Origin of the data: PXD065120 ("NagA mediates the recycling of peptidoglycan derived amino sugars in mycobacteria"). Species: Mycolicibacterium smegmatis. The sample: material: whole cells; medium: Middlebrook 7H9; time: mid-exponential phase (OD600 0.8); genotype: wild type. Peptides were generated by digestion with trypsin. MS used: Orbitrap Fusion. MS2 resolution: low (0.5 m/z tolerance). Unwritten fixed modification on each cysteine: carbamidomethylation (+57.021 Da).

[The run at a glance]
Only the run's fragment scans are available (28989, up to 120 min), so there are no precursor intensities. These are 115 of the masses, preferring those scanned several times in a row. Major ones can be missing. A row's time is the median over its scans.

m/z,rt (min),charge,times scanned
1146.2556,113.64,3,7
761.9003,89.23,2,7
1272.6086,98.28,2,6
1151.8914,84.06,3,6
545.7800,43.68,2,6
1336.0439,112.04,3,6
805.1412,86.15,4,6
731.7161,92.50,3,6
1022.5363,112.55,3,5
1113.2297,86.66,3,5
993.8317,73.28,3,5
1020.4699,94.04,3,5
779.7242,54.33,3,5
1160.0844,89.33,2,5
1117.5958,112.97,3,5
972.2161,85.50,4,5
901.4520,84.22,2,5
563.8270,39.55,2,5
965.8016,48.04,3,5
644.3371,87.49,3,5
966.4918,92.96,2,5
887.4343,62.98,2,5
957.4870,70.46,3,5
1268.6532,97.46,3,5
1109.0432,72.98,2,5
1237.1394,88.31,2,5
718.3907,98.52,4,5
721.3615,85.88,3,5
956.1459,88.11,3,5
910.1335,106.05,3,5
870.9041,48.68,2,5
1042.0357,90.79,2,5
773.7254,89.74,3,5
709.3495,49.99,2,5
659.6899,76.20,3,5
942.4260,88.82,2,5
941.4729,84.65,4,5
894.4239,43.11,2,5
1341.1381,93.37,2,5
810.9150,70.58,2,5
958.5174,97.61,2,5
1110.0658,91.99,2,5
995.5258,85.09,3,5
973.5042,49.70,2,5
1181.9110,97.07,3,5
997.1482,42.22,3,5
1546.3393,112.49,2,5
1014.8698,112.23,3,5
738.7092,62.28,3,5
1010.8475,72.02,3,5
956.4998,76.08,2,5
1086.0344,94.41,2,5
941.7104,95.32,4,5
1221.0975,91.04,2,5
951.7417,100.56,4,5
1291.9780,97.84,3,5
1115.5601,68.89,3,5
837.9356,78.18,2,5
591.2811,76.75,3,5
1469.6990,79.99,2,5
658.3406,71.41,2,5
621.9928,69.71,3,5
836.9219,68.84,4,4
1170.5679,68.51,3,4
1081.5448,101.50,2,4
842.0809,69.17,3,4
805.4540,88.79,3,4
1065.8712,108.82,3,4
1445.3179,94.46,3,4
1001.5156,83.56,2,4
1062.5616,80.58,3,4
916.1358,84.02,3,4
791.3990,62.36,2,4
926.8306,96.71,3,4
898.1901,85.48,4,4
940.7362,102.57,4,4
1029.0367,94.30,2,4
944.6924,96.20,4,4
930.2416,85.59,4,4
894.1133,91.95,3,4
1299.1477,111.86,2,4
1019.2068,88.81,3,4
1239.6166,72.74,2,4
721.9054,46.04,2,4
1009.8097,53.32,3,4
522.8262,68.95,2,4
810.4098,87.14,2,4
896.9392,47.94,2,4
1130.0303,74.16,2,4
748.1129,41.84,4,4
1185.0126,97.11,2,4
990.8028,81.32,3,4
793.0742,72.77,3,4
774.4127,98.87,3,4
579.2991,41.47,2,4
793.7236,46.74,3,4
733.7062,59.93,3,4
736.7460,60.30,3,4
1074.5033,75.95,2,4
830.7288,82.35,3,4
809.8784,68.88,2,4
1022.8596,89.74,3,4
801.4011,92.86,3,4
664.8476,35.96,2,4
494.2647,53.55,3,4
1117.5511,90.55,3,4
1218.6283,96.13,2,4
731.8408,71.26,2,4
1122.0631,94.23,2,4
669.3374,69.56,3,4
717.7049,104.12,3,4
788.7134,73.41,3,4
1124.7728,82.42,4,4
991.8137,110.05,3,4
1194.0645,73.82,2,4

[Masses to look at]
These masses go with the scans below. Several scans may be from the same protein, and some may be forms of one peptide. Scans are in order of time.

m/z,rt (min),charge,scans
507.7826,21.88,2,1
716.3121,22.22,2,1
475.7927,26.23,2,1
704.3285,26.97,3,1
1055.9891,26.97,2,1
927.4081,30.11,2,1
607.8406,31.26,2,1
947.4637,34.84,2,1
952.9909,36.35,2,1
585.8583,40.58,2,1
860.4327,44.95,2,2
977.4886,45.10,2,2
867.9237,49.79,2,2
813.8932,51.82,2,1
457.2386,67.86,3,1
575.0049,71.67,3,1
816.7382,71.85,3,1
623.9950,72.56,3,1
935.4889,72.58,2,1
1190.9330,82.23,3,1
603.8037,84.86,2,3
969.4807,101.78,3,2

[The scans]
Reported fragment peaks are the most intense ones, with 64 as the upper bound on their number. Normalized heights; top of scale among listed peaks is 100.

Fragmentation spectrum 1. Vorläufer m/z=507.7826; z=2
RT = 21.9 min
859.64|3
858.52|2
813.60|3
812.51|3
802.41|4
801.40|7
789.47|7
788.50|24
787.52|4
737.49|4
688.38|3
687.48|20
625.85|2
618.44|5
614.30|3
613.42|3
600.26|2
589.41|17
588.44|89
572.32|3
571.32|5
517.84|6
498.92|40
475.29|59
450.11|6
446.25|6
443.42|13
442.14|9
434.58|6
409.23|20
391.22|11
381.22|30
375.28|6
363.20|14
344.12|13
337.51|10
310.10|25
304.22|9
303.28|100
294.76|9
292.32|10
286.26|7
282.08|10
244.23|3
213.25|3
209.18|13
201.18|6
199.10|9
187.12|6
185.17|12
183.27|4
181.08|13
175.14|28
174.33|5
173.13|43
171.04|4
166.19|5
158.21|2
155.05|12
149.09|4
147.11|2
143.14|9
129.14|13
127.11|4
Candidate peptides:
#1 EPTVIGDKR: 0.99
Fragment matches:
859.64|3 = none
858.52|2 = none
813.60|3 = none
812.51|3 = a8
802.41|4 = none
801.40|7 = none
789.47|7 = y7 iso1
788.50|24 = y7
787.52|4 = none
737.49|4 = none
688.38|3 = y6 iso1
687.48|20 = y6
625.85|2 = none
618.44|5 = none
614.30|3 = none
613.42|3 = none
600.26|2 = none
589.41|17 = y5 iso1
588.44|89 = y5
572.32|3 = none
571.32|5 = y5-NH3
517.84|6 = none
498.92|40 = precursor-H2O^2
475.29|59 = y4
450.11|6 = none
446.25|6 = none
443.42|13 = y8^2
442.14|9 = none
434.58|6 = none
409.23|20 = b4-H2O
391.22|11 = none
381.22|30 = none
375.28|6 = none
363.20|14 = none
344.12|13 = none
337.51|10 = none
310.10|25 = b3-H2O
304.22|9 = none
303.28|100 = y2
294.76|9 = y5^2
292.32|10 = none
286.26|7 = y2-NH3
282.08|10 = none
244.23|3 = none
213.25|3 = none
209.18|13 = b2-H2O
201.18|6 = none
199.10|9 = a2
187.12|6 = none
185.17|12 = none
183.27|4 = none
181.08|13 = none
175.14|28 = y1
174.33|5 = none
173.13|43 = none
171.04|4 = none
166.19|5 = none
158.21|2 = y1-NH3
155.05|12 = none
149.09|4 = none
147.11|2 = none
143.14|9 = none
129.14|13 = none
127.11|4 = none

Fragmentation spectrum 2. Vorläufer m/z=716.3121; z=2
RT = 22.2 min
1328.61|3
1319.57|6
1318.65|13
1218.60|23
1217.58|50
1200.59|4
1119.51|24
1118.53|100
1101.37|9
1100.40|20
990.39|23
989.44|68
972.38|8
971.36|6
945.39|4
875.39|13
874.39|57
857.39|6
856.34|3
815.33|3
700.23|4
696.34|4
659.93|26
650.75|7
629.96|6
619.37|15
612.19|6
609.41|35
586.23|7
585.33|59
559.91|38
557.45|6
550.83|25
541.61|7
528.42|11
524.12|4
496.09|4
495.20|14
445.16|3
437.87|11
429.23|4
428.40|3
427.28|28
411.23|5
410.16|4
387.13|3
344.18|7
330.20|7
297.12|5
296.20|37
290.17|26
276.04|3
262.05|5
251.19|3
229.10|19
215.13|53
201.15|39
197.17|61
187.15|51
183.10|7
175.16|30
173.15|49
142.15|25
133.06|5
Candidate peptides:
#1 ITVEDCEGTHDR: 0.99
Fragment matches:
1328.61|3 = none
1319.57|6 = y11 iso1
1318.65|13 = y11
1218.60|23 = y10 iso1
1217.58|50 = y10
1200.59|4 = y10-NH3
1119.51|24 = y9 iso1
1118.53|100 = y9
1101.37|9 = y9-H2O iso1
1100.40|20 = y9-H2O
990.39|23 = y8 iso1
989.44|68 = y8
972.38|8 = y8-NH3
971.36|6 = y8-H2O
945.39|4 = none
875.39|13 = y7 iso1
874.39|57 = y7
857.39|6 = y7-NH3
856.34|3 = y7-H2O
815.33|3 = none
700.23|4 = b6-H2O
696.34|4 = y6-H2O
659.93|26 = y11^2
650.75|7 = none
629.96|6 = none
619.37|15 = none
612.19|6 = none
609.41|35 = y10^2
586.23|7 = y5 iso1
585.33|59 = y5
559.91|38 = y9^2
557.45|6 = none
550.83|25 = y9-H2O^2
541.61|7 = none
528.42|11 = y4
524.12|4 = none
496.09|4 = none
495.20|14 = y8^2
445.16|3 = none
437.87|11 = y7^2
429.23|4 = none
428.40|3 = y3 iso1
427.28|28 = y3
411.23|5 = none
410.16|4 = y3-NH3
387.13|3 = none
344.18|7 = none
330.20|7 = none
297.12|5 = none
296.20|37 = b3-H2O
290.17|26 = y2
276.04|3 = none
262.05|5 = none
251.19|3 = none
229.10|19 = none
215.13|53 = b2
201.15|39 = none
197.17|61 = b2-H2O
187.15|51 = a2
183.10|7 = none
175.16|30 = y1
173.15|49 = none
142.15|25 = none
133.06|5 = none

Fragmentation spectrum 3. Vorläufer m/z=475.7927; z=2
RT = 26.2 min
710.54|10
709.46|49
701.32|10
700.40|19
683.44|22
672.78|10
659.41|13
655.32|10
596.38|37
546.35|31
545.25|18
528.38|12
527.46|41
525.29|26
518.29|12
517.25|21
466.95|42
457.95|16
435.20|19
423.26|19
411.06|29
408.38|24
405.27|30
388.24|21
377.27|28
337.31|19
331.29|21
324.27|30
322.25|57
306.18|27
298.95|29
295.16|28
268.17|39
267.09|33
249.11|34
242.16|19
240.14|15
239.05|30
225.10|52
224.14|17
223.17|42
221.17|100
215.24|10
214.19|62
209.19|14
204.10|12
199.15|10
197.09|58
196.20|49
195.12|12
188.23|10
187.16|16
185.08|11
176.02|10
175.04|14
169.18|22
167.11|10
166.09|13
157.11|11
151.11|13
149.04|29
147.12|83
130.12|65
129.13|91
Candidate peptides:
#1 QILAHLQK: 0.99
Fragment matches:
710.54|10 = y6 iso1
709.46|49 = y6
701.32|10 = none
700.40|19 = none
683.44|22 = none
672.78|10 = none
659.41|13 = b6-NH3
655.32|10 = none
596.38|37 = y5
546.35|31 = none
545.25|18 = b5-H2O
528.38|12 = none
527.46|41 = none
525.29|26 = y4
518.29|12 = none
517.25|21 = none
466.95|42 = precursor-H2O^2
457.95|16 = none
435.20|19 = none
423.26|19 = none
411.06|29 = none
408.38|24 = none
405.27|30 = none
388.24|21 = y3
377.27|28 = none
337.31|19 = b3-H2O
331.29|21 = none
324.27|30 = none
322.25|57 = none
306.18|27 = none
298.95|29 = y5^2
295.16|28 = none
268.17|39 = none
267.09|33 = none
249.11|34 = none
242.16|19 = b2
240.14|15 = none
239.05|30 = none
225.10|52 = b2-NH3
224.14|17 = none
223.17|42 = none
221.17|100 = none
215.24|10 = none
214.19|62 = a2
209.19|14 = none
204.10|12 = none
199.15|10 = none
197.09|58 = none
196.20|49 = none
195.12|12 = none
188.23|10 = none
187.16|16 = none
185.08|11 = none
176.02|10 = none
175.04|14 = none
169.18|22 = none
167.11|10 = none
166.09|13 = none
157.11|11 = none
151.11|13 = none
149.04|29 = none
147.12|83 = y1
130.12|65 = none
129.13|91 = y1-H2O

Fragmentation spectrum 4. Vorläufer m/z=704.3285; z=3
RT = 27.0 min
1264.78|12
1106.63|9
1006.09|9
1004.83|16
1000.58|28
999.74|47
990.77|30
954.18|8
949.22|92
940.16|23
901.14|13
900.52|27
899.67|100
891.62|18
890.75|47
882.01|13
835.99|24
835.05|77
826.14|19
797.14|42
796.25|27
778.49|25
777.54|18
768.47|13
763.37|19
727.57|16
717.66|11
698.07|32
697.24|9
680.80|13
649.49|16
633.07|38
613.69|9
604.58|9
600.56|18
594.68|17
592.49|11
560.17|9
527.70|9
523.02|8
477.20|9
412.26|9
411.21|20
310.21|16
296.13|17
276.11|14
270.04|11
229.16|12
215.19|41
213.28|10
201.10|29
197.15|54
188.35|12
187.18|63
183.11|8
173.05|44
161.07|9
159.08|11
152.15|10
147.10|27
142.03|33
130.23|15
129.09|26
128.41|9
Relative to scan 2, the neutral mass is about 679.35 Da heavier. The peaks in common include scan 2's b2. Moved by the same mass, divided by the ion's charge: scan 2's y3 to 1106.63 (y9 here), y5 to 1264.78 (y11 here), y7^2 to 777.54 (y13^2 here), y8^2 to 835.05 (y14^2 here), y9^2 to 899.67 (y15^2 here).
Candidate peptides:
#1 ITVEDCEGTHDRVSTTYK: 0.99
Fragment matches:
1264.78|12 = y11
1106.63|9 = y9
1006.09|9 = none
1004.83|16 = none
1000.58|28 = none
999.74|47 = y17^2
990.77|30 = none
954.18|8 = none
949.22|92 = y16^2
940.16|23 = none
901.14|13 = none
900.52|27 = none
899.67|100 = y15^2
891.62|18 = none
890.75|47 = none
882.01|13 = none
835.99|24 = none
835.05|77 = y14^2
826.14|19 = none
797.14|42 = none
796.25|27 = none
778.49|25 = none
777.54|18 = y13^2
768.47|13 = y13-H2O^2
763.37|19 = none
727.57|16 = none
717.66|11 = none
698.07|32 = none
697.24|9 = y12^2
680.80|13 = none
649.49|16 = none
633.07|38 = y11^2 or y16^3
613.69|9 = none
604.58|9 = y10^2
600.56|18 = none
594.68|17 = none
592.49|11 = none
560.17|9 = none
527.70|9 = none
523.02|8 = none
477.20|9 = none
412.26|9 = none
411.21|20 = y3
310.21|16 = y2
296.13|17 = b3-H2O
276.11|14 = none
270.04|11 = none
229.16|12 = none
215.19|41 = b2
213.28|10 = none
201.10|29 = none
197.15|54 = b2-H2O
188.35|12 = none
187.18|63 = a2
183.11|8 = none
173.05|44 = none
161.07|9 = none
159.08|11 = none
152.15|10 = none
147.10|27 = y1
142.03|33 = none
130.23|15 = none
129.09|26 = y1-H2O
128.41|9 = none

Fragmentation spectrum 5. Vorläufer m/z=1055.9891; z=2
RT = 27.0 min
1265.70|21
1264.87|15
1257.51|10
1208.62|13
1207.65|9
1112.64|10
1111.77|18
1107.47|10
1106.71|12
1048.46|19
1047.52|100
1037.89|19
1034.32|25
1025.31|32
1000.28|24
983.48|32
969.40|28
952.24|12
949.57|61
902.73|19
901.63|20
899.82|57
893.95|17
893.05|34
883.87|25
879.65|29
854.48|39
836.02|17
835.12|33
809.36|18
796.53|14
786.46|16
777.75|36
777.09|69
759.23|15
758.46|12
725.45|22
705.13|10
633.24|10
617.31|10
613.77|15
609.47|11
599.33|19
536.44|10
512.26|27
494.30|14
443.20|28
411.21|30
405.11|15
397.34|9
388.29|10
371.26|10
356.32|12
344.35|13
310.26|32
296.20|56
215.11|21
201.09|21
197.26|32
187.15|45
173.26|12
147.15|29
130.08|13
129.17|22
Same neutral mass as scan 4, in a different charge state and at about the same time. Shared peaks include scan 4's b2, y1, y2, y3, y13^2, y14^2 and y15^2.
Candidate peptides:
#1 ITVEDCEGTHDRVSTTYK: 0.99
Fragment matches:
1265.70|21 = none
1264.87|15 = none
1257.51|10 = b11
1208.62|13 = none
1207.65|9 = y10
1112.64|10 = none
1111.77|18 = none
1107.47|10 = none
1106.71|12 = none
1048.46|19 = none
1047.52|100 = none
1037.89|19 = none
1034.32|25 = none
1025.31|32 = none
1000.28|24 = none
983.48|32 = none
969.40|28 = y8
952.24|12 = none
949.57|61 = none
902.73|19 = none
901.63|20 = none
899.82|57 = y15^2
893.95|17 = none
893.05|34 = none
883.87|25 = none
879.65|29 = none
854.48|39 = y7
836.02|17 = none
835.12|33 = y14^2
809.36|18 = none
796.53|14 = none
786.46|16 = none
777.75|36 = y13^2
777.09|69 = none
759.23|15 = none
758.46|12 = none
725.45|22 = none
705.13|10 = none
633.24|10 = none
617.31|10 = none
613.77|15 = none
609.47|11 = none
599.33|19 = y5
536.44|10 = none
512.26|27 = y4
494.30|14 = y4-H2O
443.20|28 = b4
411.21|30 = y3
405.11|15 = none
397.34|9 = none
388.29|10 = none
371.26|10 = none
356.32|12 = none
344.35|13 = none
310.26|32 = y2
296.20|56 = b3-H2O
215.11|21 = b2
201.09|21 = none
197.26|32 = none
187.15|45 = a2
173.26|12 = none
147.15|29 = y1
130.08|13 = none
129.17|22 = y1-H2O

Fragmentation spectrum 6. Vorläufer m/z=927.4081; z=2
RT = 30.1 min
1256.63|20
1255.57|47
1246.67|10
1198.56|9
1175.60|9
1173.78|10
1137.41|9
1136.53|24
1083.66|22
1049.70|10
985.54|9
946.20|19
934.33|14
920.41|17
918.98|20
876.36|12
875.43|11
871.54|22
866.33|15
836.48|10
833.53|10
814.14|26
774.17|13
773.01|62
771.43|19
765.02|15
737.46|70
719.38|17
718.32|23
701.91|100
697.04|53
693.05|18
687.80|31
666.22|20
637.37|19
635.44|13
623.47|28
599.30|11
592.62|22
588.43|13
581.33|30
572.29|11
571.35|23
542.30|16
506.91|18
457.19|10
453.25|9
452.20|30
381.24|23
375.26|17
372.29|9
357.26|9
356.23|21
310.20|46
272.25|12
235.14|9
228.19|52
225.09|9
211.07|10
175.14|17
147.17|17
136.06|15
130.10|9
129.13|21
Candidate peptides:
#1 LNFSHGDYSDHEAAYK: 0.99
Fragment matches:
1256.63|20 = y11 iso1
1255.57|47 = y11
1246.67|10 = none
1198.56|9 = y10
1175.60|9 = none
1173.78|10 = none
1137.41|9 = b10 iso1
1136.53|24 = b10
1083.66|22 = y9
1049.70|10 = none
985.54|9 = none
946.20|19 = none
934.33|14 = b8
920.41|17 = y8
918.98|20 = none
876.36|12 = none
875.43|11 = none
871.54|22 = none
866.33|15 = none
836.48|10 = none
833.53|10 = y7
814.14|26 = y14^2
774.17|13 = none
773.01|62 = b14^2
771.43|19 = b7
765.02|15 = none
737.46|70 = b13^2
719.38|17 = none
718.32|23 = y6
701.91|100 = b12^2
697.04|53 = y12^2
693.05|18 = none
687.80|31 = y12-H2O^2
666.22|20 = none
637.37|19 = none
635.44|13 = none
623.47|28 = none
599.30|11 = b5
592.62|22 = none
588.43|13 = none
581.33|30 = y5 or b5-H2O
572.29|11 = none
571.35|23 = a5
542.30|16 = y9^2
506.91|18 = none
457.19|10 = none
453.25|9 = y4 iso1
452.20|30 = y4
381.24|23 = y3
375.26|17 = b3
372.29|9 = none
357.26|9 = none
356.23|21 = none
310.20|46 = y2
272.25|12 = none
235.14|9 = none
228.19|52 = b2
225.09|9 = none
211.07|10 = b2-NH3
175.14|17 = none
147.17|17 = y1
136.06|15 = imm(Y)
130.10|9 = none
129.13|21 = y1-H2O

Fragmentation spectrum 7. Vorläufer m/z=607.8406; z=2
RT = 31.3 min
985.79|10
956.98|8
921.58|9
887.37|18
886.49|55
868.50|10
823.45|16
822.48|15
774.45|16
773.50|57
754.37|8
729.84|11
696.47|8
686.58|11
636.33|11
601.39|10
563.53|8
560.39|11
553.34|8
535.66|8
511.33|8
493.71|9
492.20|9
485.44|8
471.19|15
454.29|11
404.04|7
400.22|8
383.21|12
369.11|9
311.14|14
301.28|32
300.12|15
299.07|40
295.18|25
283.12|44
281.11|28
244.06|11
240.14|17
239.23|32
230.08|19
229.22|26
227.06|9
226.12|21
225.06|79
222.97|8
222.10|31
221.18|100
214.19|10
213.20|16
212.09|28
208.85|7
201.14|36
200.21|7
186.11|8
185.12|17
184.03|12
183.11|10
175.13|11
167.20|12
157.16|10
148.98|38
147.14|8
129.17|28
Candidate peptides:
#1 AGTVLSSQAVGPK: 0.99
Fragment matches:
985.79|10 = none
956.98|8 = none
921.58|9 = none
887.37|18 = y9 iso1
886.49|55 = y9
868.50|10 = none
823.45|16 = none
822.48|15 = none
774.45|16 = y8 iso1
773.50|57 = y8
754.37|8 = none
729.84|11 = none
696.47|8 = none
686.58|11 = y7
636.33|11 = none
601.39|10 = none
563.53|8 = none
560.39|11 = none
553.34|8 = none
535.66|8 = none
511.33|8 = b6-H2O
493.71|9 = none
492.20|9 = none
485.44|8 = none
471.19|15 = none
454.29|11 = y5-NH3
404.04|7 = none
400.22|8 = y4
383.21|12 = none
369.11|9 = none
311.14|14 = none
301.28|32 = y3
300.12|15 = none
299.07|40 = none
295.18|25 = none
283.12|44 = none
281.11|28 = none
244.06|11 = none
240.14|17 = none
239.23|32 = none
230.08|19 = none
229.22|26 = none
227.06|9 = none
226.12|21 = none
225.06|79 = none
222.97|8 = none
222.10|31 = none
221.18|100 = none
214.19|10 = none
213.20|16 = none
212.09|28 = b3-H2O
208.85|7 = none
201.14|36 = none
200.21|7 = none
186.11|8 = none
185.12|17 = none
184.03|12 = none
183.11|10 = none
175.13|11 = none
167.20|12 = none
157.16|10 = none
148.98|38 = none
147.14|8 = y1
129.17|28 = b2

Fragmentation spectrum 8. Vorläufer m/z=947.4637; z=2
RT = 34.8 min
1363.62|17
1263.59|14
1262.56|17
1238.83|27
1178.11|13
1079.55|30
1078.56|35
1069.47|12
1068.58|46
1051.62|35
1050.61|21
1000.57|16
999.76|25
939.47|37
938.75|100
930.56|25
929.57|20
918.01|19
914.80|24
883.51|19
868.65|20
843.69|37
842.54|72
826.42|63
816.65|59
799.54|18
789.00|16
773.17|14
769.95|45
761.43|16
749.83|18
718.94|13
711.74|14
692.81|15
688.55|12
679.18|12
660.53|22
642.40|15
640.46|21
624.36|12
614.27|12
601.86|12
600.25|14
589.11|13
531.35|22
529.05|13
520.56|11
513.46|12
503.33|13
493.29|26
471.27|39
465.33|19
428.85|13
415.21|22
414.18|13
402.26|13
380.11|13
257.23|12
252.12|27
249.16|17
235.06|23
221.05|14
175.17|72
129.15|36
Candidate peptides:
#1 LLEHFADHDGLDEARR: 0.99
Fragment matches:
1363.62|17 = b12
1263.59|14 = none
1262.56|17 = none
1238.83|27 = none
1178.11|13 = none
1079.55|30 = b9 iso1
1078.56|35 = b9
1069.47|12 = y9 iso1
1068.58|46 = y9
1051.62|35 = none
1050.61|21 = none
1000.57|16 = none
999.76|25 = none
939.47|37 = none
938.75|100 = precursor-H2O^2
930.56|25 = none
929.57|20 = none
918.01|19 = none
914.80|24 = none
883.51|19 = none
868.65|20 = none
843.69|37 = none
842.54|72 = none
826.42|63 = b7
816.65|59 = y7
799.54|18 = y7-NH3
789.00|16 = none
773.17|14 = none
769.95|45 = y13^2
761.43|16 = none
749.83|18 = none
718.94|13 = none
711.74|14 = none
692.81|15 = none
688.55|12 = none
679.18|12 = none
660.53|22 = none
642.40|15 = none
640.46|21 = b5
624.36|12 = none
614.27|12 = none
601.86|12 = none
600.25|14 = none
589.11|13 = none
531.35|22 = y4
529.05|13 = none
520.56|11 = none
513.46|12 = none
503.33|13 = none
493.29|26 = b4
471.27|39 = none
465.33|19 = a4
428.85|13 = none
415.21|22 = none
414.18|13 = none
402.26|13 = y3
380.11|13 = none
257.23|12 = none
252.12|27 = none
249.16|17 = none
235.06|23 = none
221.05|14 = none
175.17|72 = y1
129.15|36 = none

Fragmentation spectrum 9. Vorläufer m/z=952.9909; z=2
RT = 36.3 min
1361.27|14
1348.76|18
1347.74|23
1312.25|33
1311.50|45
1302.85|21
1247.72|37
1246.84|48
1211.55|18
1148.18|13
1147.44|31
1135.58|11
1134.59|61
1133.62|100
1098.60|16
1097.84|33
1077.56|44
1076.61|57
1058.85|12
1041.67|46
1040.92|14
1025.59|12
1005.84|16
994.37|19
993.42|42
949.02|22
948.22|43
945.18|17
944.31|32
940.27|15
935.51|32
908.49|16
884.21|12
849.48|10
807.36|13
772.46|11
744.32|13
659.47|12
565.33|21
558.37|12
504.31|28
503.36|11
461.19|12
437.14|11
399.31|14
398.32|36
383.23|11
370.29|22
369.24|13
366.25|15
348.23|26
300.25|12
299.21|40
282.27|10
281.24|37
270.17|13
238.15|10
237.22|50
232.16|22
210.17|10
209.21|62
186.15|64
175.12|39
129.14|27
Candidate peptides:
#1 GKIVCTLGPATSTDETVR: 0.99
Fragment matches:
1361.27|14 = none
1348.76|18 = y13 iso1
1347.74|23 = y13
1312.25|33 = none
1311.50|45 = none
1302.85|21 = none
1247.72|37 = y12 iso1
1246.84|48 = y12
1211.55|18 = none
1148.18|13 = none
1147.44|31 = none
1135.58|11 = none
1134.59|61 = y11 iso1
1133.62|100 = y11
1098.60|16 = none
1097.84|33 = none
1077.56|44 = y10 iso1
1076.61|57 = y10
1058.85|12 = none
1041.67|46 = none
1040.92|14 = none
1025.59|12 = none
1005.84|16 = none
994.37|19 = none
993.42|42 = none
949.02|22 = none
948.22|43 = none
945.18|17 = none
944.31|32 = precursor-H2O^2
940.27|15 = none
935.51|32 = none
908.49|16 = y8
884.21|12 = none
849.48|10 = none
807.36|13 = y7
772.46|11 = b7
744.32|13 = none
659.47|12 = b6
565.33|21 = none
558.37|12 = b5
504.31|28 = y4
503.36|11 = none
461.19|12 = none
437.14|11 = none
399.31|14 = b4 iso1
398.32|36 = b4
383.23|11 = none
370.29|22 = a4
369.24|13 = none
366.25|15 = none
348.23|26 = none
300.25|12 = none
299.21|40 = b3
282.27|10 = none
281.24|37 = b3-H2O
270.17|13 = none
238.15|10 = none
237.22|50 = none
232.16|22 = none
210.17|10 = none
209.21|62 = none
186.15|64 = b2
175.12|39 = y1
129.14|27 = none

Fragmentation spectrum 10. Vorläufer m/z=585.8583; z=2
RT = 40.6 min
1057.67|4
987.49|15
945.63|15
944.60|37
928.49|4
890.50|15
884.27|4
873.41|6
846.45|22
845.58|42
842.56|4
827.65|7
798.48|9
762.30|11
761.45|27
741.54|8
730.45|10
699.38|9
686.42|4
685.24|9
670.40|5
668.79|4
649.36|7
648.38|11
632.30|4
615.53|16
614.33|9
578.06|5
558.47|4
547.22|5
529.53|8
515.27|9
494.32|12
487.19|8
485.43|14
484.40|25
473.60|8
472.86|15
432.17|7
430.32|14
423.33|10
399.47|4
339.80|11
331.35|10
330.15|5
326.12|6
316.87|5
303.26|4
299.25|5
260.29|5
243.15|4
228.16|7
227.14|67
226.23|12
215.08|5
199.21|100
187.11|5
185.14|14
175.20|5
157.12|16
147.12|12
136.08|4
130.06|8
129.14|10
Candidate peptides:
#1 LLVDDGKVALK: 0.99
Fragment matches:
1057.67|4 = y10
987.49|15 = none
945.63|15 = y9 iso1
944.60|37 = y9
928.49|4 = none
890.50|15 = none
884.27|4 = none
873.41|6 = none
846.45|22 = y8 iso1
845.58|42 = y8
842.56|4 = none
827.65|7 = none
798.48|9 = none
762.30|11 = none
761.45|27 = none
741.54|8 = b7
730.45|10 = y7
699.38|9 = none
686.42|4 = none
685.24|9 = none
670.40|5 = none
668.79|4 = none
649.36|7 = none
648.38|11 = none
632.30|4 = none
615.53|16 = y6
614.33|9 = none
578.06|5 = none
558.47|4 = y5
547.22|5 = none
529.53|8 = y10^2
515.27|9 = none
494.32|12 = none
487.19|8 = none
485.43|14 = none
484.40|25 = none
473.60|8 = none
472.86|15 = y9^2
432.17|7 = none
430.32|14 = y4
423.33|10 = b4-H2O or y8^2
399.47|4 = none
339.80|11 = none
331.35|10 = y3
330.15|5 = none
326.12|6 = b3
316.87|5 = none
303.26|4 = none
299.25|5 = none
260.29|5 = y2
243.15|4 = y2-NH3
228.16|7 = none
227.14|67 = b2
226.23|12 = none
215.08|5 = none
199.21|100 = a2
187.11|5 = none
185.14|14 = none
175.20|5 = none
157.12|16 = none
147.12|12 = y1
136.08|4 = none
130.06|8 = none
129.14|10 = y1-H2O

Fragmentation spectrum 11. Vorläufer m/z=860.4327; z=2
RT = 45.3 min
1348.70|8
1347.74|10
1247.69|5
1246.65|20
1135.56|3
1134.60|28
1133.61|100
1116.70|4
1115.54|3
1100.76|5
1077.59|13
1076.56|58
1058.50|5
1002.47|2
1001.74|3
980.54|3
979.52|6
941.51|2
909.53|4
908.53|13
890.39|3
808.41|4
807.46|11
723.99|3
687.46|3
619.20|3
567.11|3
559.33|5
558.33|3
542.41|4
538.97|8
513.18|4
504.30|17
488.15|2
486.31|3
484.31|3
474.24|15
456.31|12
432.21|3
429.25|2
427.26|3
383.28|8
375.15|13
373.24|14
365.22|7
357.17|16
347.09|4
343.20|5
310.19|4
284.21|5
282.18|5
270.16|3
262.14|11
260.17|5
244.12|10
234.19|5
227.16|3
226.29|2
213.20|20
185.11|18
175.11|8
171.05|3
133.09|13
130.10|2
Relative to scan 9, the neutral mass is about 185.12 Da lighter. Recurring here: scan 9's y1, y4, y7, y8, y10, y11, y12 and y13. Moved by the same mass: that scan's b4 to 213.20 (b2 here), b5 to 373.24 (b3 here), b6 to 474.24 (b4 here).
Candidate peptides:
#1 IVCTLGPATSTDETVR: 0.99
Fragment matches:
1348.70|8 = y13 iso1
1347.74|10 = y13
1247.69|5 = y12 iso1
1246.65|20 = y12
1135.56|3 = none
1134.60|28 = y11 iso1
1133.61|100 = y11
1116.70|4 = none
1115.54|3 = y11-H2O
1100.76|5 = none
1077.59|13 = y10 iso1
1076.56|58 = y10
1058.50|5 = y10-H2O
1002.47|2 = none
1001.74|3 = none
980.54|3 = y9 iso1
979.52|6 = y9
941.51|2 = none
909.53|4 = y8 iso1
908.53|13 = y8
890.39|3 = y8-H2O
808.41|4 = y7 iso1
807.46|11 = y7
723.99|3 = none
687.46|3 = none
619.20|3 = y5
567.11|3 = none
559.33|5 = a5
558.33|3 = none
542.41|4 = none
538.97|8 = y10^2
513.18|4 = none
504.30|17 = y4
488.15|2 = none
486.31|3 = y4-H2O
484.31|3 = none
474.24|15 = b4
456.31|12 = b4-H2O
432.21|3 = none
429.25|2 = none
427.26|3 = none
383.28|8 = none
375.15|13 = y3
373.24|14 = b3
365.22|7 = none
357.17|16 = y3-H2O
347.09|4 = none
343.20|5 = none
310.19|4 = none
284.21|5 = none
282.18|5 = none
270.16|3 = none
262.14|11 = none
260.17|5 = none
244.12|10 = none
234.19|5 = none
227.16|3 = none
226.29|2 = none
213.20|20 = b2
185.11|18 = a2
175.11|8 = y1
171.05|3 = none
133.09|13 = none
130.10|2 = none

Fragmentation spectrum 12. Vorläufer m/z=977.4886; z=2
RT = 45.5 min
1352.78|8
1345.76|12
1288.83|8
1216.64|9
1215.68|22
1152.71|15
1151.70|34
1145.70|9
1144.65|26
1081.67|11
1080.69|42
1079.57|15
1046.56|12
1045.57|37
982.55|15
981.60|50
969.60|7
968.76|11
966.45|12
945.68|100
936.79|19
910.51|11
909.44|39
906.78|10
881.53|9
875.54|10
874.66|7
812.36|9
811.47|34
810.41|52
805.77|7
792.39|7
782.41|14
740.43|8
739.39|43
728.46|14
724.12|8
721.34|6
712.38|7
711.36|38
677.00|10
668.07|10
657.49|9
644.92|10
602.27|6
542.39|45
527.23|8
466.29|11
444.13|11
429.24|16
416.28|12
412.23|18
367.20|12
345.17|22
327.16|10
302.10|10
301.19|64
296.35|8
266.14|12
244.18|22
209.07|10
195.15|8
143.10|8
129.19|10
Candidate peptides:
#1 AASDVTGHAVGIM[Oxidation]ADLQGPK: 0.99
Fragment matches:
1352.78|8 = y13
1345.76|12 = none
1288.83|8 = none
1216.64|9 = y12 iso1
1215.68|22 = y12
1152.71|15 = none
1151.70|34 = none
1145.70|9 = y11 iso1
1144.65|26 = y11
1081.67|11 = none
1080.69|42 = none
1079.57|15 = b12
1046.56|12 = y10 iso1
1045.57|37 = y10
982.55|15 = none
981.60|50 = none
969.60|7 = none
968.76|11 = precursor-H2O^2
966.45|12 = b11
945.68|100 = none
936.79|19 = none
910.51|11 = b10 iso1
909.44|39 = b10
906.78|10 = y18^2
881.53|9 = none
875.54|10 = y8
874.66|7 = none
812.36|9 = none
811.47|34 = b9 iso1
810.41|52 = b9
805.77|7 = y16^2
792.39|7 = b9-H2O
782.41|14 = a9
740.43|8 = b8 iso1
739.39|43 = b8
728.46|14 = y7
724.12|8 = none
721.34|6 = b8-H2O
712.38|7 = none
711.36|38 = a8 or y7-NH3
677.00|10 = y13^2
668.07|10 = y13-H2O^2
657.49|9 = y6
644.92|10 = none
602.27|6 = b7
542.39|45 = y5
527.23|8 = b6-H2O
466.29|11 = none
444.13|11 = b5
429.24|16 = y4
416.28|12 = a5
412.23|18 = y4-NH3
367.20|12 = none
345.17|22 = b4
327.16|10 = b4-H2O
302.10|10 = none
301.19|64 = y3
296.35|8 = none
266.14|12 = none
244.18|22 = y2
209.07|10 = none
195.15|8 = none
143.10|8 = b2
129.19|10 = y1-H2O

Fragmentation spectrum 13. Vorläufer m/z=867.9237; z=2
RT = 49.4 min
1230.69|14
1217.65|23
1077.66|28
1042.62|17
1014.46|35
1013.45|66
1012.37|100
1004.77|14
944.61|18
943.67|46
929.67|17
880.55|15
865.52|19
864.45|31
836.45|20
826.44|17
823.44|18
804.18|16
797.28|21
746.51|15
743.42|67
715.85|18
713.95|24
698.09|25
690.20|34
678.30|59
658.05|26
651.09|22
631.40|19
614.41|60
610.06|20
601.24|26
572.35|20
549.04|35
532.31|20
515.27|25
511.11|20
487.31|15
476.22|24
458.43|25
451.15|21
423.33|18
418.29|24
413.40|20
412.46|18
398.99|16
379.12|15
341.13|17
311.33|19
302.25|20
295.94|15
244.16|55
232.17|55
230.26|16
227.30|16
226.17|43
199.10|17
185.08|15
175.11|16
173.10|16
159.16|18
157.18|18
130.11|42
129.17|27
Candidate peptides:
#1 GVSLPGM[Oxidation]NVSVPAM[Oxidation]SEK: 0.90
Fragment matches:
1230.69|14 = none
1217.65|23 = none
1077.66|28 = y10
1042.62|17 = none
1014.46|35 = none
1013.45|66 = none
1012.37|100 = none
1004.77|14 = none
944.61|18 = none
943.67|46 = none
929.67|17 = none
880.55|15 = none
865.52|19 = y8 iso1
864.45|31 = y8
836.45|20 = none
826.44|17 = none
823.44|18 = none
804.18|16 = none
797.28|21 = none
746.51|15 = y14^2
743.42|67 = none
715.85|18 = none
713.95|24 = none
698.09|25 = none
690.20|34 = y13^2
678.30|59 = y6
658.05|26 = none
651.09|22 = none
631.40|19 = none
614.41|60 = none
610.06|20 = none
601.24|26 = none
572.35|20 = none
549.04|35 = none
532.31|20 = none
515.27|25 = none
511.11|20 = none
487.31|15 = none
476.22|24 = none
458.43|25 = none
451.15|21 = none
423.33|18 = none
418.29|24 = none
413.40|20 = none
412.46|18 = none
398.99|16 = none
379.12|15 = none
341.13|17 = none
311.33|19 = none
302.25|20 = none
295.94|15 = none
244.16|55 = b3
232.17|55 = none
230.26|16 = none
227.30|16 = none
226.17|43 = b3-H2O
199.10|17 = none
185.08|15 = none
175.11|16 = none
173.10|16 = none
159.16|18 = none
157.18|18 = b2
130.11|42 = y1-NH3
129.17|27 = a2 or y1-H2O

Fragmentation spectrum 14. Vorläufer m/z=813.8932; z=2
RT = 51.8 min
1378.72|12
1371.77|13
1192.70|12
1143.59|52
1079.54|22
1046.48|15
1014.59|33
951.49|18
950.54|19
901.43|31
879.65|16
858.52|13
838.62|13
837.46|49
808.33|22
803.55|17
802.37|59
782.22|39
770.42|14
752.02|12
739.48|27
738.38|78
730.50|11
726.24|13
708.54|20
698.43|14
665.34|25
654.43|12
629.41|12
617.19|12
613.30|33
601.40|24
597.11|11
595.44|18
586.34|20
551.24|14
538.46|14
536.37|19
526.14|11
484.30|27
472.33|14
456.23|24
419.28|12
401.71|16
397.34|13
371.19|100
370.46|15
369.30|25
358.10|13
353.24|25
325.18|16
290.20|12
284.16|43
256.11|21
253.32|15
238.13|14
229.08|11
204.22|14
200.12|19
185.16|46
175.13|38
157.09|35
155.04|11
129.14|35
Candidate peptides:
#1 SPADIELVHEVM[Oxidation]DR: 0.99
Fragment matches:
1378.72|12 = none
1371.77|13 = y11
1192.70|12 = none
1143.59|52 = y9
1079.54|22 = none
1046.48|15 = none
1014.59|33 = y8
951.49|18 = none
950.54|19 = none
901.43|31 = y7
879.65|16 = none
858.52|13 = none
838.62|13 = none
837.46|49 = none
808.33|22 = none
803.55|17 = y6 iso1
802.37|59 = y6
782.22|39 = none
770.42|14 = y13^2
752.02|12 = none
739.48|27 = none
738.38|78 = none
730.50|11 = none
726.24|13 = none
708.54|20 = none
698.43|14 = a7
665.34|25 = y5
654.43|12 = none
629.41|12 = none
617.19|12 = none
613.30|33 = b6
601.40|24 = none
597.11|11 = none
595.44|18 = none
586.34|20 = none
551.24|14 = none
538.46|14 = none
536.37|19 = y4
526.14|11 = none
484.30|27 = b5
472.33|14 = none
456.23|24 = a5
419.28|12 = y3-H2O
401.71|16 = none
397.34|13 = none
371.19|100 = b4
370.46|15 = none
369.30|25 = none
358.10|13 = none
353.24|25 = b4-H2O
325.18|16 = none
290.20|12 = y2
284.16|43 = none
256.11|21 = b3
253.32|15 = none
238.13|14 = b3-H2O
229.08|11 = none
204.22|14 = none
200.12|19 = none
185.16|46 = b2
175.13|38 = y1
157.09|35 = a2
155.04|11 = none
129.14|35 = none

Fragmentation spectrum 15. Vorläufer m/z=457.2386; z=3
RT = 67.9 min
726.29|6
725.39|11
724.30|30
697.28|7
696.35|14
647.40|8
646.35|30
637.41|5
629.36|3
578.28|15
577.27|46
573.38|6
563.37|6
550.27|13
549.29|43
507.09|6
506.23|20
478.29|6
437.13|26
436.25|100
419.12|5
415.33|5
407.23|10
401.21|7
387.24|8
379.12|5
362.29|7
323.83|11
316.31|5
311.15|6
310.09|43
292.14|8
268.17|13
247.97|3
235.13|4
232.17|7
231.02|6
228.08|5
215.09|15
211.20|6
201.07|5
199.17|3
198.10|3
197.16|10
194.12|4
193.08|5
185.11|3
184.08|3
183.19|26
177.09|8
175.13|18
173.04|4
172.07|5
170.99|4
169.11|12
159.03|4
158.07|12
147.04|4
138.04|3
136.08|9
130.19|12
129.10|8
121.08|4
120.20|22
Candidate peptides:
#1 DGHPVAFPIGFGR: 0.99
Fragment matches:
726.29|6 = none
725.39|11 = b7 iso1
724.30|30 = b7
697.28|7 = none
696.35|14 = none
647.40|8 = y6 iso1
646.35|30 = y6
637.41|5 = none
629.36|3 = none
578.28|15 = b6 iso1
577.27|46 = b6
573.38|6 = none
563.37|6 = none
550.27|13 = y5 iso1
549.29|43 = y5
507.09|6 = b5 iso1
506.23|20 = b5
478.29|6 = none
437.13|26 = y4 iso1
436.25|100 = y4
419.12|5 = none
415.33|5 = none
407.23|10 = b4
401.21|7 = none
387.24|8 = none
379.12|5 = none
362.29|7 = none
323.83|11 = y6^2
316.31|5 = none
311.15|6 = none
310.09|43 = b3
292.14|8 = b3-H2O
268.17|13 = none
247.97|3 = none
235.13|4 = none
232.17|7 = y2
231.02|6 = none
228.08|5 = none
215.09|15 = y2-NH3
211.20|6 = none
201.07|5 = none
199.17|3 = none
198.10|3 = none
197.16|10 = none
194.12|4 = none
193.08|5 = none
185.11|3 = none
184.08|3 = none
183.19|26 = none
177.09|8 = none
175.13|18 = y1
173.04|4 = none
172.07|5 = none
170.99|4 = none
169.11|12 = none
159.03|4 = none
158.07|12 = y1-NH3
147.04|4 = none
138.04|3 = none
136.08|9 = none
130.19|12 = none
129.10|8 = none
121.08|4 = none
120.20|22 = imm(F)

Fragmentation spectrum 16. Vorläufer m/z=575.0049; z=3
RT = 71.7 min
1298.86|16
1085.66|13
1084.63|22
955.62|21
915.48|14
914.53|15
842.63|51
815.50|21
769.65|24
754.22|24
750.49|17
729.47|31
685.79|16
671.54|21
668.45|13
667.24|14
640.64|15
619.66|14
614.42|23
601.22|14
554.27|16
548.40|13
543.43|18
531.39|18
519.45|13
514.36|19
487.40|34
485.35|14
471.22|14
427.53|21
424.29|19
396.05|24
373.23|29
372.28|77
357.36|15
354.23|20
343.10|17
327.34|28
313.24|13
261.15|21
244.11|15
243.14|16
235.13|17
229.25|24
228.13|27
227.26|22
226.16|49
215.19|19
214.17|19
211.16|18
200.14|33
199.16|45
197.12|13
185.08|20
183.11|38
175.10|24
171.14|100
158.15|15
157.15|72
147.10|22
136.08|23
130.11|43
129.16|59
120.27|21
Candidate peptides:
#1 VVQVGGVEILDELPKK: 0.99
Fragment matches:
1298.86|16 = none
1085.66|13 = y9 iso1
1084.63|22 = y9
955.62|21 = y8
915.48|14 = none
914.53|15 = none
842.63|51 = y7
815.50|21 = none
769.65|24 = none
754.22|24 = none
750.49|17 = none
729.47|31 = y6
685.79|16 = none
671.54|21 = none
668.45|13 = none
667.24|14 = none
640.64|15 = none
619.66|14 = none
614.42|23 = y5
601.22|14 = none
554.27|16 = none
548.40|13 = none
543.43|18 = none
531.39|18 = none
519.45|13 = none
514.36|19 = none
487.40|34 = none
485.35|14 = y4
471.22|14 = none
427.53|21 = none
424.29|19 = none
396.05|24 = none
373.23|29 = none
372.28|77 = y3
357.36|15 = none
354.23|20 = y3-H2O
343.10|17 = none
327.34|28 = b3
313.24|13 = none
261.15|21 = none
244.11|15 = none
243.14|16 = none
235.13|17 = none
229.25|24 = none
228.13|27 = none
227.26|22 = none
226.16|49 = none
215.19|19 = none
214.17|19 = none
211.16|18 = none
200.14|33 = none
199.16|45 = b2
197.12|13 = none
185.08|20 = none
183.11|38 = none
175.10|24 = none
171.14|100 = a2
158.15|15 = none
157.15|72 = none
147.10|22 = y1
136.08|23 = none
130.11|43 = none
129.16|59 = y1-H2O
120.27|21 = none

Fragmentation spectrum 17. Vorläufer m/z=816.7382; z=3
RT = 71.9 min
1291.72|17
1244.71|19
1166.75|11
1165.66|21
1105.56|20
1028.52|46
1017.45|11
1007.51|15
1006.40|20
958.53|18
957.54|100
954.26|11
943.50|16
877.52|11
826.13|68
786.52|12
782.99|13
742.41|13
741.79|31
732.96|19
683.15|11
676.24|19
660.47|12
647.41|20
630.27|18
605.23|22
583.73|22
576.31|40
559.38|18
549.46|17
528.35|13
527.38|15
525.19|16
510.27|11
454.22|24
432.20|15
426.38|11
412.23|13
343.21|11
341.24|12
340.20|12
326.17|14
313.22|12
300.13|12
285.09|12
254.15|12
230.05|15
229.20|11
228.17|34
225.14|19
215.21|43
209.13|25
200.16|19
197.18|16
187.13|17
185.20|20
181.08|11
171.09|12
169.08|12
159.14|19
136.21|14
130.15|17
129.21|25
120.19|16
Candidate peptides:
#1 ELGGDAVGVPAHTGDVDDLGAVVER: 0.60
#2 something else: 0.40
Fragment matches:
1291.72|17 = none
1244.71|19 = y12
1166.75|11 = none
1165.66|21 = none
1105.56|20 = none
1028.52|46 = none
1017.45|11 = none
1007.51|15 = none
1006.40|20 = none
958.53|18 = none
957.54|100 = none
954.26|11 = none
943.50|16 = none
877.52|11 = b10-H2O
826.13|68 = y16^2
786.52|12 = none
782.99|13 = none
742.41|13 = none
741.79|31 = y14^2
732.96|19 = none
683.15|11 = none
676.24|19 = none
660.47|12 = none
647.41|20 = none
630.27|18 = y6
605.23|22 = none
583.73|22 = none
576.31|40 = none
559.38|18 = none
549.46|17 = none
528.35|13 = none
527.38|15 = none
525.19|16 = b6-H2O
510.27|11 = none
454.22|24 = b5-H2O
432.20|15 = none
426.38|11 = none
412.23|13 = none
343.21|11 = none
341.24|12 = none
340.20|12 = none
326.17|14 = none
313.22|12 = none
300.13|12 = b3
285.09|12 = none
254.15|12 = none
230.05|15 = none
229.20|11 = none
228.17|34 = none
225.14|19 = b2-H2O
215.21|43 = a2
209.13|25 = none
200.16|19 = none
197.18|16 = none
187.13|17 = none
185.20|20 = none
181.08|11 = none
171.09|12 = none
169.08|12 = none
159.14|19 = none
136.21|14 = none
130.15|17 = none
129.21|25 = none
120.19|16 = none

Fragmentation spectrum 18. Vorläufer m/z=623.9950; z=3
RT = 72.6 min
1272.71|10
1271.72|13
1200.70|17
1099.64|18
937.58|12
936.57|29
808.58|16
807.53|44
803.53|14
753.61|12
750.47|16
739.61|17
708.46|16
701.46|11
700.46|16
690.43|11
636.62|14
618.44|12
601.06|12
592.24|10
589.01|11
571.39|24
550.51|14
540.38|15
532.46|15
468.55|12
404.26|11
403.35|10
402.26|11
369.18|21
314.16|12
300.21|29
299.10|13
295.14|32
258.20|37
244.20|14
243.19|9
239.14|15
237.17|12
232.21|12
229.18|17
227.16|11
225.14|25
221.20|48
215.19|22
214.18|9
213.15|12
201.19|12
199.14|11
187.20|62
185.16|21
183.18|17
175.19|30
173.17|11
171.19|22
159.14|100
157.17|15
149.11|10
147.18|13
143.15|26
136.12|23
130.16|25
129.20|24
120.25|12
Candidate peptides:
#1 SVAVEIATYEGPIHLDR: 0.99
Fragment matches:
1272.71|10 = y11 iso1
1271.72|13 = y11
1200.70|17 = y10
1099.64|18 = y9
937.58|12 = y8 iso1
936.57|29 = y8
808.58|16 = y7 iso1
807.53|44 = y7
803.53|14 = none
753.61|12 = none
750.47|16 = y6
739.61|17 = none
708.46|16 = none
701.46|11 = none
700.46|16 = none
690.43|11 = none
636.62|14 = y11^2
618.44|12 = none
601.06|12 = y10^2
592.24|10 = none
589.01|11 = none
571.39|24 = a6
550.51|14 = y9^2
540.38|15 = y4
532.46|15 = b10^2
468.55|12 = none
404.26|11 = y7^2
403.35|10 = y3
402.26|11 = none
369.18|21 = none
314.16|12 = none
300.21|29 = none
299.10|13 = none
295.14|32 = none
258.20|37 = b3
244.20|14 = none
243.19|9 = none
239.14|15 = none
237.17|12 = none
232.21|12 = none
229.18|17 = none
227.16|11 = none
225.14|25 = none
221.20|48 = none
215.19|22 = none
214.18|9 = none
213.15|12 = none
201.19|12 = none
199.14|11 = none
187.20|62 = b2
185.16|21 = none
183.18|17 = none
175.19|30 = y1
173.17|11 = none
171.19|22 = none
159.14|100 = a2
157.17|15 = y1-H2O
149.11|10 = none
147.18|13 = none
143.15|26 = none
136.12|23 = imm(Y)
130.16|25 = none
129.20|24 = none
120.25|12 = none

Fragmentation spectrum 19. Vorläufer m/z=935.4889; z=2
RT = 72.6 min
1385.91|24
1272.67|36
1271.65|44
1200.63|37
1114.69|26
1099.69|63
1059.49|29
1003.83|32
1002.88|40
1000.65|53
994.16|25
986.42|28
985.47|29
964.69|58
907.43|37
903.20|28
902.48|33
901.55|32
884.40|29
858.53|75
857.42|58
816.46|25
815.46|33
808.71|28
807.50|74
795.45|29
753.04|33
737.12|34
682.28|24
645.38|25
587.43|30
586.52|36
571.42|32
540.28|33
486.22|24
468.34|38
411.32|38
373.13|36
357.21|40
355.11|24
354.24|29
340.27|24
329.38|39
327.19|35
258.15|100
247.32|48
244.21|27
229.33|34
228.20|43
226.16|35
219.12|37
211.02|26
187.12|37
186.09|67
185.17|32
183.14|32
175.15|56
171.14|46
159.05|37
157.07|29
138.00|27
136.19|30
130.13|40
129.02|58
Same neutral mass as scan 18, in a different charge state and at about the same time. Recurring here: that scan's b3, y1, y4, y7, y9, y10 and y11.
Candidate peptides:
#1 SVAVEIATYEGPIHLDR: 0.99
Fragment matches:
1385.91|24 = none
1272.67|36 = y11 iso1
1271.65|44 = y11
1200.63|37 = y10
1114.69|26 = none
1099.69|63 = y9
1059.49|29 = none
1003.83|32 = none
1002.88|40 = none
1000.65|53 = none
994.16|25 = none
986.42|28 = none
985.47|29 = none
964.69|58 = none
907.43|37 = none
903.20|28 = none
902.48|33 = none
901.55|32 = none
884.40|29 = none
858.53|75 = none
857.42|58 = none
816.46|25 = none
815.46|33 = none
808.71|28 = none
807.50|74 = y7
795.45|29 = none
753.04|33 = none
737.12|34 = none
682.28|24 = none
645.38|25 = none
587.43|30 = none
586.52|36 = none
571.42|32 = none
540.28|33 = y4
486.22|24 = b5
468.34|38 = none
411.32|38 = none
373.13|36 = none
357.21|40 = b4
355.11|24 = none
354.24|29 = none
340.27|24 = none
329.38|39 = none
327.19|35 = none
258.15|100 = b3
247.32|48 = none
244.21|27 = none
229.33|34 = none
228.20|43 = none
226.16|35 = none
219.12|37 = none
211.02|26 = none
187.12|37 = none
186.09|67 = none
185.17|32 = none
183.14|32 = none
175.15|56 = y1
171.14|46 = none
159.05|37 = a2
157.07|29 = y1-H2O
138.00|27 = none
136.19|30 = imm(Y)
130.13|40 = none
129.02|58 = none

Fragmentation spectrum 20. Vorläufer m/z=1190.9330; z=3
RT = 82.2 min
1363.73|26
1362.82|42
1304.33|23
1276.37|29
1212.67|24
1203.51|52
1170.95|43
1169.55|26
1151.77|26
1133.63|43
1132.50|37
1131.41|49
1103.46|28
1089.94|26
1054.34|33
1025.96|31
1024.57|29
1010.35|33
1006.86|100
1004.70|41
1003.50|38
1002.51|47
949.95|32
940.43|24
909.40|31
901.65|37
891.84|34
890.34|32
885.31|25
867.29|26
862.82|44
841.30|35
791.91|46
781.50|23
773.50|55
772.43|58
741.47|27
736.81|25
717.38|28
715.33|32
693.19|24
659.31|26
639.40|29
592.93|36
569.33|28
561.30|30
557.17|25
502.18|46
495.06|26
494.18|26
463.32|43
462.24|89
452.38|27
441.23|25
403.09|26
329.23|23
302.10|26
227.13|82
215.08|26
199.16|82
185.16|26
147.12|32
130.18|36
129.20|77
Against scan 10, this peptide measures about 2400.08 Da heavier. The peaks in common include scan 10's b2, b7 and y1.
Candidate peptides:
#1 LLVDDGKVALKVEEVDGDDVVCTVTEGGPVSNNK: 0.90
Fragment matches:
1363.73|26 = none
1362.82|42 = b13-H2O or y13
1304.33|23 = none
1276.37|29 = b24-H2O^2
1212.67|24 = none
1203.51|52 = none
1170.95|43 = none
1169.55|26 = none
1151.77|26 = y22-H2O^2
1133.63|43 = none
1132.50|37 = none
1131.41|49 = none
1103.46|28 = none
1089.94|26 = none
1054.34|33 = none
1025.96|31 = none
1024.57|29 = b10
1010.35|33 = none
1006.86|100 = none
1004.70|41 = none
1003.50|38 = y10 iso1
1002.51|47 = y10
949.95|32 = none
940.43|24 = none
909.40|31 = none
901.65|37 = y9
891.84|34 = none
890.34|32 = none
885.31|25 = none
867.29|26 = none
862.82|44 = none
841.30|35 = none
791.91|46 = none
781.50|23 = none
773.50|55 = none
772.43|58 = y8
741.47|27 = b7
736.81|25 = none
717.38|28 = none
715.33|32 = y7
693.19|24 = none
659.31|26 = none
639.40|29 = none
592.93|36 = none
569.33|28 = none
561.30|30 = y5
557.17|25 = none
502.18|46 = none
495.06|26 = none
494.18|26 = none
463.32|43 = none
462.24|89 = y4
452.38|27 = none
441.23|25 = b4
403.09|26 = none
329.23|23 = none
302.10|26 = none
227.13|82 = b2
215.08|26 = none
199.16|82 = a2
185.16|26 = none
147.12|32 = y1
130.18|36 = none
129.20|77 = y1-H2O

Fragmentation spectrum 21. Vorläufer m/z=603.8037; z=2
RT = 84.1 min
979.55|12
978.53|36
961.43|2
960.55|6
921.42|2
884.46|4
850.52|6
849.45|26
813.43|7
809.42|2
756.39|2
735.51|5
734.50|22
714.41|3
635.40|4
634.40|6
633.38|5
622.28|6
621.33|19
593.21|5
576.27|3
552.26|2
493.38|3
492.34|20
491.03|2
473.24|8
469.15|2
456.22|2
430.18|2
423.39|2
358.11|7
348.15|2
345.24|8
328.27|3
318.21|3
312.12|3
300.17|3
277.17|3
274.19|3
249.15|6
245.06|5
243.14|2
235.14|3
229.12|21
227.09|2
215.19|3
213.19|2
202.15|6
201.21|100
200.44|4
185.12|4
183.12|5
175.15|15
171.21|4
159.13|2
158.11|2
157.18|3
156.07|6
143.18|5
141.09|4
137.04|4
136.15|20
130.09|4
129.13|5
Candidate peptides:
#1 DIEDLEFAVR: 0.99
Fragment matches:
979.55|12 = y8 iso1
978.53|36 = y8
961.43|2 = none
960.55|6 = y8-H2O
921.42|2 = none
884.46|4 = none
850.52|6 = y7 iso1
849.45|26 = y7
813.43|7 = none
809.42|2 = none
756.39|2 = none
735.51|5 = y6 iso1
734.50|22 = y6
714.41|3 = none
635.40|4 = none
634.40|6 = none
633.38|5 = none
622.28|6 = y5 iso1
621.33|19 = y5
593.21|5 = none
576.27|3 = none
552.26|2 = none
493.38|3 = y4 iso1
492.34|20 = y4
491.03|2 = none
473.24|8 = b4
469.15|2 = none
456.22|2 = none
430.18|2 = none
423.39|2 = none
358.11|7 = b3
348.15|2 = none
345.24|8 = y3
328.27|3 = y3-NH3
318.21|3 = none
312.12|3 = none
300.17|3 = none
277.17|3 = none
274.19|3 = y2
249.15|6 = none
245.06|5 = none
243.14|2 = none
235.14|3 = none
229.12|21 = b2
227.09|2 = none
215.19|3 = none
213.19|2 = none
202.15|6 = none
201.21|100 = a2
200.44|4 = none
185.12|4 = none
183.12|5 = none
175.15|15 = y1
171.21|4 = none
159.13|2 = none
158.11|2 = none
157.18|3 = none
156.07|6 = none
143.18|5 = none
141.09|4 = none
137.04|4 = none
136.15|20 = none
130.09|4 = none
129.13|5 = none

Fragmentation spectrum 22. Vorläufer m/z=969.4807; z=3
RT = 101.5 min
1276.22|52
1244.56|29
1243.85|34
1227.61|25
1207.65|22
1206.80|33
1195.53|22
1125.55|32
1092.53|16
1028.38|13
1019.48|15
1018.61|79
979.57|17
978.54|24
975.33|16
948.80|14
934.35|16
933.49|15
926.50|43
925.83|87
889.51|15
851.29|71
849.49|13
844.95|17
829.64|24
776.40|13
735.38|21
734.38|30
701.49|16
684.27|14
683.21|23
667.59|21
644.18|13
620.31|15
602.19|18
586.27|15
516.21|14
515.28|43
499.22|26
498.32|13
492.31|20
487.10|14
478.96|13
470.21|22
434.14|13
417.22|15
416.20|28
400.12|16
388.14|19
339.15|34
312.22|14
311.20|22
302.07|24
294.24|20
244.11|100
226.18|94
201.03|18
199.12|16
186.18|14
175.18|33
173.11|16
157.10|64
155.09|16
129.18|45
Against scan 21, this peptide measures about 1699.83 Da heavier. Shared peaks include that scan's y1, y4, y6, y7 and y8.
Candidate peptides:
#1 GVSLPGM[Oxidation]NVSVPAMSEKDIEDLEFAVR: 0.95
Fragment matches:
1276.22|52 = none
1244.56|29 = none
1243.85|34 = none
1227.61|25 = none
1207.65|22 = none
1206.80|33 = y10
1195.53|22 = none
1125.55|32 = y20^2
1092.53|16 = none
1028.38|13 = none
1019.48|15 = none
1018.61|79 = y18^2
979.57|17 = y8 iso1
978.54|24 = y8
975.33|16 = y17^2
948.80|14 = none
934.35|16 = none
933.49|15 = none
926.50|43 = none
925.83|87 = y16^2
889.51|15 = none
851.29|71 = b17^2
849.49|13 = y7
844.95|17 = none
829.64|24 = none
776.40|13 = none
735.38|21 = none
734.38|30 = y6
701.49|16 = none
684.27|14 = none
683.21|23 = none
667.59|21 = none
644.18|13 = none
620.31|15 = none
602.19|18 = none
586.27|15 = none
516.21|14 = none
515.28|43 = none
499.22|26 = none
498.32|13 = none
492.31|20 = y4
487.10|14 = none
478.96|13 = none
470.21|22 = none
434.14|13 = none
417.22|15 = none
416.20|28 = none
400.12|16 = none
388.14|19 = none
339.15|34 = b4-H2O
312.22|14 = none
311.20|22 = y5^2
302.07|24 = none
294.24|20 = none
244.11|100 = b3
226.18|94 = b3-H2O
201.03|18 = none
199.12|16 = none
186.18|14 = none
175.18|33 = y1
173.11|16 = y3^2
157.10|64 = b2
155.09|16 = none
129.18|45 = a2

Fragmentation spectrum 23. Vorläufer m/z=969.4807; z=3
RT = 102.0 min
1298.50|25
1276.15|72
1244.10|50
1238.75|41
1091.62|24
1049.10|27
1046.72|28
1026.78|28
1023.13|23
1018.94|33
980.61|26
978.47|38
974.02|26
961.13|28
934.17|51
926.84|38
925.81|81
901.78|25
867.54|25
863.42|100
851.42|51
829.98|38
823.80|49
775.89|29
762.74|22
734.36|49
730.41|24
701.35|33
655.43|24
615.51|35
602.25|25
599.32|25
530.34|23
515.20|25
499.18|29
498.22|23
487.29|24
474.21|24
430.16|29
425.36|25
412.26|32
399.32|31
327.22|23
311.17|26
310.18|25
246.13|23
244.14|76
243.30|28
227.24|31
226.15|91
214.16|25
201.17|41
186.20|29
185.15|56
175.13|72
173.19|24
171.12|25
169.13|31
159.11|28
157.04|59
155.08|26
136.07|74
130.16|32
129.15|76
Same precursor as scan 22 and at about the same time. The peaks in common include that scan's b3, y1, y3^2, y5^2, y6, y8, y16^2 and y18^2.
Candidate peptides:
#1 GVSLPGM[Oxidation]NVSVPAMSEKDIEDLEFAVR: 0.80
#2 GVSLPGMNVSVPAM[Oxidation]SEKDIEDLEFAVR: 0.20
Fragment matches under the best match:
1298.50|25 = none
1276.15|72 = none
1244.10|50 = none
1238.75|41 = none
1091.62|24 = y9
1049.10|27 = none
1046.72|28 = none
1026.78|28 = none
1023.13|23 = none
1018.94|33 = y18^2
980.61|26 = none
978.47|38 = y8
974.02|26 = none
961.13|28 = none
934.17|51 = none
926.84|38 = none
925.81|81 = y16^2
901.78|25 = none
867.54|25 = none
863.42|100 = none
851.42|51 = none
829.98|38 = none
823.80|49 = none
775.89|29 = y13^2
762.74|22 = none
734.36|49 = y6
730.41|24 = none
701.35|33 = none
655.43|24 = none
615.51|35 = none
602.25|25 = none
599.32|25 = none
530.34|23 = none
515.20|25 = none
499.18|29 = none
498.22|23 = none
487.29|24 = none
474.21|24 = y4-H2O
430.16|29 = none
425.36|25 = y7^2
412.26|32 = none
399.32|31 = none
327.22|23 = y3-H2O
311.17|26 = y5^2
310.18|25 = none
246.13|23 = none
244.14|76 = b3
243.30|28 = none
227.24|31 = none
226.15|91 = none
214.16|25 = none
201.17|41 = none
186.20|29 = none
185.15|56 = none
175.13|72 = y1
173.19|24 = y3^2
171.12|25 = none
169.13|31 = none
159.11|28 = none
157.04|59 = b2
155.08|26 = none
136.07|74 = none
130.16|32 = none
129.15|76 = a2

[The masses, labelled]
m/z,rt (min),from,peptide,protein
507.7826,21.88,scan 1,EPTVIGDKR,Swt1-like HEPN domain-containing protein (I7FFP8)
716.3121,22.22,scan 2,ITVEDCEGTHDR,pyk
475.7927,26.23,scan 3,QILAHLQK,Swt1-like HEPN domain-containing protein (I7FFP8)
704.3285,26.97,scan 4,ITVEDCEGTHDRVSTTYK,pyk
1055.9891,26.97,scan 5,ITVEDCEGTHDRVSTTYK,pyk
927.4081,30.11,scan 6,LNFSHGDYSDHEAAYK,pyk
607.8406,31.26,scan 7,AGTVLSSQAVGPK,xylB
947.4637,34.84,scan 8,LLEHFADHDGLDEARR,Swt1-like HEPN domain-containing protein (I7FFP8)
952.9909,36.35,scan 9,GKIVCTLGPATSTDETVR,pyk
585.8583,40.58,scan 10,LLVDDGKVALK,pyk
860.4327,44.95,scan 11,IVCTLGPATSTDETVR,pyk
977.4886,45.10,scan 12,AASDVTGHAVGIM[Oxidation]ADLQGPK,pyk
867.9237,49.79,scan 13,GVSLPGM[Oxidation]NVSVPAM[Oxidation]SEK,pyk
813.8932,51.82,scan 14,SPADIELVHEVM[Oxidation]DR,pyk
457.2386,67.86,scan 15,DGHPVAFPIGFGR,"Pyridoxamine 5'-phosphate oxidase-related, FMN-binding protein (I7G6H0)"
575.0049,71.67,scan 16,VVQVGGVEILDELPKK,Swt1-like HEPN domain-containing protein (I7FFP8)
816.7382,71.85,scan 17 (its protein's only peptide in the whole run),ELGGDAVGVPAHTGDVDDLGAVVER (uncertain),"Dehydrogenase/reductase SDR family protein member 4 (A0QT73), if the peptide is right (rests on one peptide)"
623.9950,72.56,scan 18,SVAVEIATYEGPIHLDR,Swt1-like HEPN domain-containing protein (I7FFP8)
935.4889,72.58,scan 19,SVAVEIATYEGPIHLDR,Swt1-like HEPN domain-containing protein (I7FFP8)
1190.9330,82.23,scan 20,LLVDDGKVALKVEEVDGDDVVCTVTEGGPVSNNK,pyk
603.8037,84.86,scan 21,DIEDLEFAVR,pyk
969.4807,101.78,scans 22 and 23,GVSLPGM[Oxidation]NVSVPAMSEKDIEDLEFAVR,pyk

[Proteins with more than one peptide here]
- Scans 1, 3, 8, 16, 18 and 19: 5 peptides of Swt1-like HEPN domain-containing protein (MSMEI_1212, I7FFP8). These scans cover residues 121-136, 200-208, 216-231, 239-255 and 361-368 of its 373 residues.
- Scans 2, 4, 5, 6, 9, 10, 11, 12, 13, 14, 20, 21, 22 and 23: 12 peptides of Pyruvate kinase (pyk, I7GAS3). These scans cover residues 5-22, 34-49, 53-72, 93-110, 122-182 and 195-208 of its 472 residues.